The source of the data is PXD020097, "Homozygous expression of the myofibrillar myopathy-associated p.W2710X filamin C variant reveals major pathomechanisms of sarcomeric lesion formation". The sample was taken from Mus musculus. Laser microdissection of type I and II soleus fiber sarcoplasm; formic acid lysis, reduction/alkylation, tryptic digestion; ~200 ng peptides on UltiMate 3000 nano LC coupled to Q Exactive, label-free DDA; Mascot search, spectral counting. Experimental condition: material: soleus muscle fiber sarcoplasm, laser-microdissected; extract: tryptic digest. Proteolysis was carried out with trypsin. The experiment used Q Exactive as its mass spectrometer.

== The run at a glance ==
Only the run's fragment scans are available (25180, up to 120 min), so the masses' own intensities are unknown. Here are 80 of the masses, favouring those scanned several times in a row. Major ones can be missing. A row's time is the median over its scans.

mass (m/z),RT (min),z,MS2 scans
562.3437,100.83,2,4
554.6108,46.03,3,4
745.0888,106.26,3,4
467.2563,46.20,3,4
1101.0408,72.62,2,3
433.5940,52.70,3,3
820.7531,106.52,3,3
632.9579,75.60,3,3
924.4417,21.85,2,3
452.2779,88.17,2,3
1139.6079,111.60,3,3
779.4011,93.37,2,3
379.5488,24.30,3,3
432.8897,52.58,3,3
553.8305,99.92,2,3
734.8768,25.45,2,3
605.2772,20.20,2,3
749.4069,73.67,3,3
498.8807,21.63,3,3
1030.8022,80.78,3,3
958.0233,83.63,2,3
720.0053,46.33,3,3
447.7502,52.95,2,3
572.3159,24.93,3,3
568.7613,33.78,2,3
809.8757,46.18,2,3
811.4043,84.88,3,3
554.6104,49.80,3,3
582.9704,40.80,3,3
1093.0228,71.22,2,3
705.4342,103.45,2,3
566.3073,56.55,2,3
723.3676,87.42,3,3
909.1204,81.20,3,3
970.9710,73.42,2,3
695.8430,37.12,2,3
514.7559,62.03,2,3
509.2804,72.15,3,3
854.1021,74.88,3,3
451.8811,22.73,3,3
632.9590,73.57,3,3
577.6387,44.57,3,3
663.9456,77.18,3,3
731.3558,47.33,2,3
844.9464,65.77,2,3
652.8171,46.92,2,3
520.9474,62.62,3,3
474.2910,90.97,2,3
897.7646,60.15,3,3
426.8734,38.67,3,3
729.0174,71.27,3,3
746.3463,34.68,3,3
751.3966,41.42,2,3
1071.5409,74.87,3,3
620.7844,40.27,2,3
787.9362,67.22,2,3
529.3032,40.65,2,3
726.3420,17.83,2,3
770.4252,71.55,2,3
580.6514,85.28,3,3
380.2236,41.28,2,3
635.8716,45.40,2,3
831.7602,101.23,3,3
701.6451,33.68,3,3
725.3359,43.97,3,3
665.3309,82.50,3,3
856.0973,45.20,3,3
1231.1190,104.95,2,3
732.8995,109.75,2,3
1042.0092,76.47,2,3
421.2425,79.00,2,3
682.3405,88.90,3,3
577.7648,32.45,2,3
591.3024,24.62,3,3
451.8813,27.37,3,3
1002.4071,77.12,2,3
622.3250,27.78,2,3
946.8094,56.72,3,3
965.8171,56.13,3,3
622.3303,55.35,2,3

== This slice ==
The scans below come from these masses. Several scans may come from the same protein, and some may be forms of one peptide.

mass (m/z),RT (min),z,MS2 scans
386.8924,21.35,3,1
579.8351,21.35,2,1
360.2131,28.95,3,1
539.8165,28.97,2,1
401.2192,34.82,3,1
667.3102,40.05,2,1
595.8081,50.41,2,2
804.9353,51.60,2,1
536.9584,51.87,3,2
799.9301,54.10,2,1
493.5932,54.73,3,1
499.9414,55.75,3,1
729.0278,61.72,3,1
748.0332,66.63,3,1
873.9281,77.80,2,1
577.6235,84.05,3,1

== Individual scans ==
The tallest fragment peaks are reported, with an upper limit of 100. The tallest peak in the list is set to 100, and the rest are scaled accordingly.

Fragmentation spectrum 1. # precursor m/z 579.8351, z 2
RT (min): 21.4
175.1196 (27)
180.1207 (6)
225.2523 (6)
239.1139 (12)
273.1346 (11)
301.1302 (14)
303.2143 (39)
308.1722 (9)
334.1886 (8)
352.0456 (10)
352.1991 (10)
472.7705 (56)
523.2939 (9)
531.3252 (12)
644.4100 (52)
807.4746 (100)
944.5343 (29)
Annotated peaks: y1 175.1196; y2 303.2143; y4 531.3252; y5 644.4100; y6 807.4746; y7 944.5343; y7^2+ 472.7705; y8^2+ 523.2939; b3 352.1991; b3-H2O 334.1886; TH internal 239.1139; HY-CO internal 273.1346; HY internal 301.1302
Peptide call: ITHYIVEKR (99%)

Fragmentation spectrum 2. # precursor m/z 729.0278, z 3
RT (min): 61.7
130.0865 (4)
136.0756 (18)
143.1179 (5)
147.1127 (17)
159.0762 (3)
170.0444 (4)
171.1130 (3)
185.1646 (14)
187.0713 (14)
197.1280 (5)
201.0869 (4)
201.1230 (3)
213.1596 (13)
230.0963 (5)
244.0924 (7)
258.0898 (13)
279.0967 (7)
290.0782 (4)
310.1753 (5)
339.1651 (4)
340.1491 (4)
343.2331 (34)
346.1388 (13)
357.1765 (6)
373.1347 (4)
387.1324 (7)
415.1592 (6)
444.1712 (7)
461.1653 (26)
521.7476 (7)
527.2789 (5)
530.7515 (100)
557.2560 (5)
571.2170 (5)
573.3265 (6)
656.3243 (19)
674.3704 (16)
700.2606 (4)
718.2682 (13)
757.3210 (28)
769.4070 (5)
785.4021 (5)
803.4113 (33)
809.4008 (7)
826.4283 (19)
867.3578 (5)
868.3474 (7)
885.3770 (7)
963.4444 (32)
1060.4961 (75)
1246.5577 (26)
Annotated peaks: y1 147.1127; y3 343.2331; y5 573.3265; y6 674.3704; y7 803.4113; y8 963.4444; y9 1060.4961; y9^2+ 530.7515; y11 1246.5577; b2 213.1596; b5 527.2789; b6 656.3243; b7 769.4070; b8 826.4283; y1-NH3 130.0865; y7-H2O 785.4021; y9-H2O^2+ 521.7476; b8-NH3 809.4008; a2 185.1646; IG-CO internal 143.1179; GE-CO internal 159.0762; IG internal 171.1130; GE internal 187.0713; PV internal 197.1280; AE internal 201.0869; PC(+57.02)-CO internal 230.0963; EN internal 244.0924; PC(+57.02) internal 258.0898; C(+57.02)E internal 290.0782; NEI-H2O internal 339.1651; NEI internal 357.1765; ENE internal 373.1347; EPC(+57.02) internal 387.1324; AENE internal 444.1712; PC(+57.02)ETTE internal 718.2682
Peptide call: VLAENEIGIGEPC(+57.02)ETTEPVK (99%)

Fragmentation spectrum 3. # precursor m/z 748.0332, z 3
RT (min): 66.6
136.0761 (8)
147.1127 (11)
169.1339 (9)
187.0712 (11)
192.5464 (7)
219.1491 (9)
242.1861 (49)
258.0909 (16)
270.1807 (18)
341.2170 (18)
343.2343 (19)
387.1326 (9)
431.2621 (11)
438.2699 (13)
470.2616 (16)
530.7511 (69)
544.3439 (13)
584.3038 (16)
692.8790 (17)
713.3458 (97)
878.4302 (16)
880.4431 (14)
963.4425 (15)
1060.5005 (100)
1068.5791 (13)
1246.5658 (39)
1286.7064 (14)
Compared with scan 2, this peptide measures about 57.02 Da heavier. The peaks in common include scan 2's y1, y3, y8, y9, y9^2+ and y11. Moved by the same mass: scan 2's b2 to 270.1807, b5 to 584.3038, b6 to 713.3458.
Annotated peaks: y1 147.1127; y3 343.2343; y8 963.4425; y9 1060.5005; y9^2+ 530.7511; y11 1246.5658; b2 270.1807; b3 341.2170; b4 470.2616; b5 584.3038; b6 713.3458; a2 242.1861; GE internal 187.0712; PC(+57.02) internal 258.0909; EPC(+57.02) internal 387.1326
Peptide call: (+57.02)-VLAENEIGIGEPC(+57.02)ETTEPVK (75%)

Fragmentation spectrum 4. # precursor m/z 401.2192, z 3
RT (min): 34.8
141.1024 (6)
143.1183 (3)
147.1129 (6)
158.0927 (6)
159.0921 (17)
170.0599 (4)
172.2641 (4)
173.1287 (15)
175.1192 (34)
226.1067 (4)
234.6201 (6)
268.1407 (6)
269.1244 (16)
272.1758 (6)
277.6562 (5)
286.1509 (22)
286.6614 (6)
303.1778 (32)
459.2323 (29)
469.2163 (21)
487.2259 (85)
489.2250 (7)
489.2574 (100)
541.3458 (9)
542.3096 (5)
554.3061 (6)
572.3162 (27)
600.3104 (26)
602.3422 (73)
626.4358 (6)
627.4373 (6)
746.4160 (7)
Annotated peaks: y1 175.1192; y2 303.1778; y3 489.2574; y4 602.3422; b2 286.1509; b4 487.2259; b5 600.3104; y1-NH3 158.0927; b2-H2O 268.1407; b2-NH3 269.1244; b4-H2O 469.2163; a4 459.2323; a5 572.3162; imm W 159.0921
Peptide call: ERNSILWQR (99%)

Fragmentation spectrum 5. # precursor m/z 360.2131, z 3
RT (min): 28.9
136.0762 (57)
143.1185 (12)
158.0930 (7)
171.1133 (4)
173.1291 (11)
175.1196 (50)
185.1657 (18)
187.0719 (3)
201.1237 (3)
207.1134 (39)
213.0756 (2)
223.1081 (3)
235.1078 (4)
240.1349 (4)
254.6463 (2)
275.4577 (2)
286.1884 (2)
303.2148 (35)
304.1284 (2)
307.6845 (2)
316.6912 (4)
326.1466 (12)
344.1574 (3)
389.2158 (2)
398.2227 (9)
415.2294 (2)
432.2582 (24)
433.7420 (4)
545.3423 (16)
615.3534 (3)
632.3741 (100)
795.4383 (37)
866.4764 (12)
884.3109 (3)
Annotated peaks: y1 175.1196; y2 303.2148; y3 432.2582; y4 545.3423; y5 632.3741; y5^2+ 316.6912; y6 795.4383; y6^2+ 398.2227; y7 866.4764; y7^2+ 433.7420; y1-NH3 158.0930; y2-NH3 286.1884; y3-NH3 415.2294; y5-NH3 615.3534; y5-H2O^2+ 307.6845; y6-H2O^2+ 389.2158; a2 185.1657; VA-CO internal 143.1185; VA internal 171.1133; SI-CO internal 173.1291; SI internal 201.1237; AY-CO internal 207.1134; AY internal 235.1078; imm Y 136.0762
Peptide call: IVAYSIEKR (99%)

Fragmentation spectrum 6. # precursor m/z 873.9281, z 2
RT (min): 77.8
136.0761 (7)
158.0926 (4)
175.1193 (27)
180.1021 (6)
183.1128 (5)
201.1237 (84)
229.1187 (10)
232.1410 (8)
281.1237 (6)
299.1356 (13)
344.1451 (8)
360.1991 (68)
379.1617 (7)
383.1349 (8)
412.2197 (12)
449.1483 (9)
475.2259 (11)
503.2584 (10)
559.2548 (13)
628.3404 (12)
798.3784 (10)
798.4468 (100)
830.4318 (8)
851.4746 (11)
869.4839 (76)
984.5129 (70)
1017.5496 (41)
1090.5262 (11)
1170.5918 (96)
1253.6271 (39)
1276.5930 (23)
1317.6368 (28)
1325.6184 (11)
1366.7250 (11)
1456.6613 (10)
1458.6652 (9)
Annotated peaks: y1 175.1193; y4 360.1991; y5 475.2259; y8 798.4468; y9 869.4839; y10 984.5129; y11 1170.5918; y12 1317.6368; y1-NH3 158.0926; y9-H2O 851.4746; y12-CH4SO 1253.6271; b4-H2O 299.1356; b5-H2O 412.2197; b6-H2O 559.2548; LD-CO internal 201.1237; LD internal 229.1187; M(+15.99)WD internal 449.1483
Peptide call: GSATLM(+15.99)WDAPLLDGGAR (99%)

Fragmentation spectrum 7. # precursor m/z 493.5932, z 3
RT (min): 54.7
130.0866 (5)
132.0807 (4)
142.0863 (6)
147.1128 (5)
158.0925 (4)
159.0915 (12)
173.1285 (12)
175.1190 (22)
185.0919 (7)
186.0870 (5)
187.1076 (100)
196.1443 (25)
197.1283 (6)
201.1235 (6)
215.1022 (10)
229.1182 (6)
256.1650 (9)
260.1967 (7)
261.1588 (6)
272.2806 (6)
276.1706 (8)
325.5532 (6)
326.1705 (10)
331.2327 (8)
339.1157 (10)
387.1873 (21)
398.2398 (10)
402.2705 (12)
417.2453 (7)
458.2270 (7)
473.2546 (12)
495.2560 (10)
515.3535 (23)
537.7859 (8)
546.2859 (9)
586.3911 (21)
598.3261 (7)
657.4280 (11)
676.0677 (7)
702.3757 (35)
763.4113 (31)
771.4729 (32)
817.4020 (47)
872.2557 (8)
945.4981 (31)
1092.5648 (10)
Annotated peaks: y1 175.1190; y3 417.2453; y4 546.2859; y6 702.3757; y7 817.4020; y8 945.4981; y8^2+ 473.2546; y9 1092.5648; b2 201.1235; y1-NH3 158.0925; y9-H2O^2+ 537.7859; a2 173.1285; imm W 159.0915
Peptide call: VTWFKDGVEIER (99%)

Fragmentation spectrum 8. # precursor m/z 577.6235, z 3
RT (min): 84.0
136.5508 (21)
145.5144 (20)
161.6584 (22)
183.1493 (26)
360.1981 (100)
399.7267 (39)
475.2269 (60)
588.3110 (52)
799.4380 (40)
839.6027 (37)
Annotated peaks: y4 360.1981; y5 475.2269; y6 588.3110; y8^2+ 399.7267
Peptide call: GSATLMWDAPLLDGGAR (90%)

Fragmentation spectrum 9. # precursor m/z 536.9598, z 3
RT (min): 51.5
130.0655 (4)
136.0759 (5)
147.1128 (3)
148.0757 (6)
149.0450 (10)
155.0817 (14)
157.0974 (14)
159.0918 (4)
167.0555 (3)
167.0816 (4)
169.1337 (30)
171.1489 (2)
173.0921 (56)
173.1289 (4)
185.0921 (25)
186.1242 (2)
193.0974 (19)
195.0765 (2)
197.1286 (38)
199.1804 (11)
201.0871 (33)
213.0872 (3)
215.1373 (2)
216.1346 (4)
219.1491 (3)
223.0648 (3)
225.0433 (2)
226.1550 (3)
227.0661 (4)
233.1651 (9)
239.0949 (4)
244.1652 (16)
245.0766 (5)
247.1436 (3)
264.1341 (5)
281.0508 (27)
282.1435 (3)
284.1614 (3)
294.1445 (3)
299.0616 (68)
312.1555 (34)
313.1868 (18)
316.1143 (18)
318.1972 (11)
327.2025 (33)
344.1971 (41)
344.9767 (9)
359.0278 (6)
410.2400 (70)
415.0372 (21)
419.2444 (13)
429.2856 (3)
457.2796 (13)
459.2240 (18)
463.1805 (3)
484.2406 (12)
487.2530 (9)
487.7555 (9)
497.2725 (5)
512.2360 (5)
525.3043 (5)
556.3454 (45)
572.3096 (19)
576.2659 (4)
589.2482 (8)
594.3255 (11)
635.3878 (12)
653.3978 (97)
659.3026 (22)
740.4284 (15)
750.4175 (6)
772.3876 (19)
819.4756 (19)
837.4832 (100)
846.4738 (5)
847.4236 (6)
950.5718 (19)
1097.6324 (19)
Annotated peaks: y1 147.1128; y2 244.1652; y5 556.3454; y6 653.3978; y6^2+ 327.2025; y7 740.4284; y8 837.4832; y8^2+ 419.2444; y9 950.5718; y10 1097.6324; b2 201.0871; b3 316.1143; b5 512.2360; b6 659.3026; b7 772.3876; y2-H2O 226.1550; y6-H2O 635.3878; y6-H2O^2+ 318.1972; y8-H2O 819.4756; y8-H2O^2+ 410.2400; a2 173.0921; a5 484.2406; PS-CO internal 157.0974; PS-H2O internal 167.0816; PV-CO internal 169.1337; PS internal 185.0921; PV internal 197.1286; DP internal 213.0872; SK internal 216.1346; VF-CO internal 219.1491; ED-H2O internal 227.0661; ED internal 245.0766; VF internal 247.1436; PSP-H2O internal 264.1341; PSP internal 282.1435; DPV internal 312.1555; PSK internal 313.1868; PVF internal 344.1971; PVFL internal 457.2796; DPVF internal 459.2240; PSPPSK internal 594.3255
Peptide call: AEDPVFLPSPPSKPK (99%)

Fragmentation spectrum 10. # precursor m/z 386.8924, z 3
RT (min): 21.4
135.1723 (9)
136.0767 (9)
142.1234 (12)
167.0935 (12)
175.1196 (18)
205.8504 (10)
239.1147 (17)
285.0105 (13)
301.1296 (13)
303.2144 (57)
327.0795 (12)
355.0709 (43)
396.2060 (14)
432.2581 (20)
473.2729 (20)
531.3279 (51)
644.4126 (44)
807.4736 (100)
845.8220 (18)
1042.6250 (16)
The same neutral mass as scan 1, in a different charge state and at about the same time. The peaks in common include that scan's y1, y2, y4, y5 and y6.
Annotated peaks: y1 175.1196; y2 303.2144; y3 432.2581; y4 531.3279; y5 644.4126; y6 807.4736; TH internal 239.1147; HY internal 301.1296; imm Y 136.0767
Peptide call: ITHYIVEKR (99%)

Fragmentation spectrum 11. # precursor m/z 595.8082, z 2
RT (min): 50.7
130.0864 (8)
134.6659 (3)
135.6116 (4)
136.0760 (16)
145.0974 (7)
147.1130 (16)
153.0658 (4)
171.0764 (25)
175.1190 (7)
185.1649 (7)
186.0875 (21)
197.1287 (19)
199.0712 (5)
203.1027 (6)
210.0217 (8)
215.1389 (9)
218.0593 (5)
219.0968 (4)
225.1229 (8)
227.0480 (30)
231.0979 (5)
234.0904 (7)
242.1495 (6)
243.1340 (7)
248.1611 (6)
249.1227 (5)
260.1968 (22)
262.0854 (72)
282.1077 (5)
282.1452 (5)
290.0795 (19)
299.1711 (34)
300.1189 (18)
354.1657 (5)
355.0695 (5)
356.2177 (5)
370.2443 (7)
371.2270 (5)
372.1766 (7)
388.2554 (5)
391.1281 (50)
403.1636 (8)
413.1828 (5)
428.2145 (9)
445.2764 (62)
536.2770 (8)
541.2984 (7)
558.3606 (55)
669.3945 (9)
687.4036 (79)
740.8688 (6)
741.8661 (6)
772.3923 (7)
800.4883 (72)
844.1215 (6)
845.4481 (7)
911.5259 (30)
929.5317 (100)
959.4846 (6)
Annotated peaks: y1 147.1130; y2 260.1968; y3 388.2554; y4 445.2764; y5 558.3606; y6 687.4036; y7 800.4883; y8 929.5317; b2 262.0854; b3 391.1281; y1-NH3 130.0864; y3-H2O 370.2443; y3-NH3 371.2270; y6-H2O 669.3945; y8-H2O 911.5259; y9-H2O^2+ 536.2770; a2 234.0904; GQ internal 186.0875; EI-CO internal 215.1389; EI-H2O internal 225.1229; QL internal 242.1495; EI internal 243.1340; C(+57.02)E internal 290.0795; IGQ internal 299.1711; EIE-H2O internal 354.1657; IEI internal 356.2177; EIE internal 372.1766; C(+57.02)EI internal 403.1636; EIGQ internal 428.2145
Peptide call: TC(+57.02)EIEIGQLK (99%)

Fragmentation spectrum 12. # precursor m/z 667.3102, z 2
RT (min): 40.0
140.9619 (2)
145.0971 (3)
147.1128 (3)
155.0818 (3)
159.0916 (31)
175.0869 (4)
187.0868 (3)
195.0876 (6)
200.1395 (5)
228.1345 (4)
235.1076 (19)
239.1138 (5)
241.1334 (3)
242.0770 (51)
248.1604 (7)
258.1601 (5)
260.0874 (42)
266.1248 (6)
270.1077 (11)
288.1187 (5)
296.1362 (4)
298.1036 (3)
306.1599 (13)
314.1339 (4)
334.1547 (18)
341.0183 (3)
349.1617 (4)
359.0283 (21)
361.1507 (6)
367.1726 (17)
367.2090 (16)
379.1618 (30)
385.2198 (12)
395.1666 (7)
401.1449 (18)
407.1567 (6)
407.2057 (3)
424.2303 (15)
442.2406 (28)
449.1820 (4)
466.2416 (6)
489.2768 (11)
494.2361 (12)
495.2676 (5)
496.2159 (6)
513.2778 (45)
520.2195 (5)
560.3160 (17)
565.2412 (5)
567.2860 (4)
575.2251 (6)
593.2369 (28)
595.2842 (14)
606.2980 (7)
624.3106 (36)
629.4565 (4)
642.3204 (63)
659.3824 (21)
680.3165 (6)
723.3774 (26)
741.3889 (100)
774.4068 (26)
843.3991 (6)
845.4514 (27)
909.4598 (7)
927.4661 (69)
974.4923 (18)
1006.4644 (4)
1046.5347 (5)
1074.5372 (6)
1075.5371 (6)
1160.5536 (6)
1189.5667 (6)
Annotated peaks: y1 147.1128; y2 248.1604; y3 385.2198; y4 442.2406; y5 513.2778; y6 642.3204; y7 741.3889; y8 927.4661; y9 1074.5372; y10 1189.5667; y10^2+ 595.2842; b3 260.0874; b4 407.1567; b5 593.2369; y3-H2O 367.2090; y4-H2O 424.2303; y5-H2O 495.2676; y6-H2O 624.3106; y7-H2O 723.3774; y8-H2O 909.4598; b3-H2O 242.0770; b5-H2O 575.2251; a4 379.1618; a5 565.2412; GH internal 195.0876; HT internal 239.1138; AGH internal 266.1248; GHT internal 296.1362; FW-CO internal 306.1599; FW internal 334.1547; AGHT internal 367.1726; EAGH internal 395.1666; DFW internal 449.1820; imm W 159.0916; y9 isotope 1075.5371
Peptide call: GSDFWVEAGHTK (99%)

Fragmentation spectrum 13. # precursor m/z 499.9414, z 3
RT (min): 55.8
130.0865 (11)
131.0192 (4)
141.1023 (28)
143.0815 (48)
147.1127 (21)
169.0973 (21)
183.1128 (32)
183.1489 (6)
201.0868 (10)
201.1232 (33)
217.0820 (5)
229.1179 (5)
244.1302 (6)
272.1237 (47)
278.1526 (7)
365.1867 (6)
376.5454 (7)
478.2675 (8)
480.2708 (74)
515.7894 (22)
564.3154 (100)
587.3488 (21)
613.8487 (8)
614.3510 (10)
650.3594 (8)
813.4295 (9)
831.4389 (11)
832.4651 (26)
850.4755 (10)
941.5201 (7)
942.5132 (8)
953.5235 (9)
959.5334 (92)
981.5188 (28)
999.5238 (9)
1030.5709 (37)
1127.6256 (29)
Annotated peaks: y1 147.1127; y2 278.1526; y3 365.1867; y4 478.2675; y8 959.5334; y8^2+ 480.2708; y9 1030.5709; y9^2+ 515.7894; y10 1127.6256; y10^2+ 564.3154; y11^2+ 613.8487; b2 143.0815; b3 272.1237; y1-NH3 130.0865; y8-H2O 941.5201; y8-NH3 942.5132; a3 244.1302; PA-CO internal 141.1023; PA internal 169.0973; LS-H2O internal 183.1128; AE internal 201.0868; LS internal 201.1232; EV internal 229.1179; PAPIRD internal 650.3594; y11^2+ isotope 614.3510
Peptide call: AAEVPAPIRDLSMK (99%)

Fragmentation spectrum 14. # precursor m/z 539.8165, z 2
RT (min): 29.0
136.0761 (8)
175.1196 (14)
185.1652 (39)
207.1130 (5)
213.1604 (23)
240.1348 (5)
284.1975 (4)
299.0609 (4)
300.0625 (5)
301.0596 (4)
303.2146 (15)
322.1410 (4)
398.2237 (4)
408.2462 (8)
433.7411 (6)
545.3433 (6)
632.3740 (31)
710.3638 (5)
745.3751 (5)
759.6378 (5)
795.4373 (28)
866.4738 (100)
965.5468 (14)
The same neutral mass as scan 5, at another charge and at about the same time. Shared peaks include scan 5's y1, y2, y4, y5, y6, y6^2+, y7 and y7^2+.
Annotated peaks: y1 175.1196; y2 303.2146; y4 545.3433; y5 632.3740; y6 795.4373; y6^2+ 398.2237; y7 866.4738; y7^2+ 433.7411; y8 965.5468; b2 213.1604; b3 284.1975; a2 185.1652; AYS internal 322.1410; imm Y 136.0761
Peptide call: IVAYSIEKR (99%)

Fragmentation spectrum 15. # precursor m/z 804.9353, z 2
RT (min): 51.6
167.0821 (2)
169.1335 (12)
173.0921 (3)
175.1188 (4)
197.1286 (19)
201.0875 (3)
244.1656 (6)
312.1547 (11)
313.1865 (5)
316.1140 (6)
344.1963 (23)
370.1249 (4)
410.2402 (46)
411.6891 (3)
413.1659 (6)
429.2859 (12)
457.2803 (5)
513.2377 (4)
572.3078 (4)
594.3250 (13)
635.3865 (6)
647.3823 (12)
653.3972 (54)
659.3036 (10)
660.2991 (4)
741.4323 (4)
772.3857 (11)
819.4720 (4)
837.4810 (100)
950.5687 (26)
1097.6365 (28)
Same neutral mass as scan 9, at another charge and at about the same time. The peaks in common include scan 9's b3, b6, b7, y2, y6, y8, y9 and y10.
Annotated peaks: y2 244.1656; y6 653.3972; y8 837.4810; y9 950.5687; y10 1097.6365; y12^2+ 647.3823; b2 201.0875; b3 316.1140; b4 413.1659; b6 659.3036; b7 772.3857; y6-H2O 635.3865; y8-H2O 819.4720; y8-H2O^2+ 410.2402; a2 173.0921; PV-CO internal 169.1335; PV internal 197.1286; DPV internal 312.1547; PSK internal 313.1865; PVF internal 344.1963; PVFL internal 457.2803; PSPPSK internal 594.3250
Peptide call: AEDPVFLPSPPSKPK (99%)

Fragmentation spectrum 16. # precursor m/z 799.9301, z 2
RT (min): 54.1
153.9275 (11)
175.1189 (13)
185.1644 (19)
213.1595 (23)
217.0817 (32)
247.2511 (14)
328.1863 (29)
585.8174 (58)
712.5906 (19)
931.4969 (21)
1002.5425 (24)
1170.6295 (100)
Annotated peaks: y7 931.4969; y8 1002.5425; y10 1170.6295; y10^2+ 585.8174; b2 213.1595; b3 328.1863; a2 185.1644; DT internal 217.0817
Peptide call: VLDTPAAC(+57.02)QK(+27.99)LQVK (35%)

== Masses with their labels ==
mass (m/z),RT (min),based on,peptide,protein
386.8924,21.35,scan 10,ITHYIVEKR,Ttn
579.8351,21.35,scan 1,ITHYIVEKR,Ttn
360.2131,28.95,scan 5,IVAYSIEKR,Ttn
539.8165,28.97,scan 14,IVAYSIEKR,Ttn
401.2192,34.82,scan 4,ERNSILWQR,Ttn
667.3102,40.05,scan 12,GSDFWVEAGHTK,Ttn
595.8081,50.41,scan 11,TC(+57.02)EIEIGQLK,Ttn
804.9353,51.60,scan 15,AEDPVFLPSPPSKPK,Ttn
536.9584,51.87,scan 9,AEDPVFLPSPPSKPK,Ttn
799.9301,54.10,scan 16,VLDTPAAC(+57.02)QK(+27.99)LQVK (only a guess),"Ttn, if the peptide is right"
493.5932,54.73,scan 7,VTWFKDGVEIER,Ttn
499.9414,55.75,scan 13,AAEVPAPIRDLSMK,Ttn
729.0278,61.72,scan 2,VLAENEIGIGEPC(+57.02)ETTEPVK,Ttn
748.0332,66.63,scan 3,(+57.02)-VLAENEIGIGEPC(+57.02)ETTEPVK (uncertain),"Ttn, if the peptide is right"
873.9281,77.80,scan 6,GSATLM(+15.99)WDAPLLDGGAR,Ttn
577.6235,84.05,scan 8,GSATLMWDAPLLDGGAR,Ttn

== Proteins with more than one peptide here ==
- Scans 1, 2, 4, 5, 6, 7, 8, 9, 10, 11, 12, 13, 14 and 15: 10 peptides of Titin (Ttn, A2ASS6). These scans cover residues 27866-27880, 28787-28795, 29228-29261, 29306-29315, 29586-29594, 29675-29683, 29779-29790, 30252-30268 and 30377-30388 of its 35213 residues. Scans 3 and 16 may belong here too.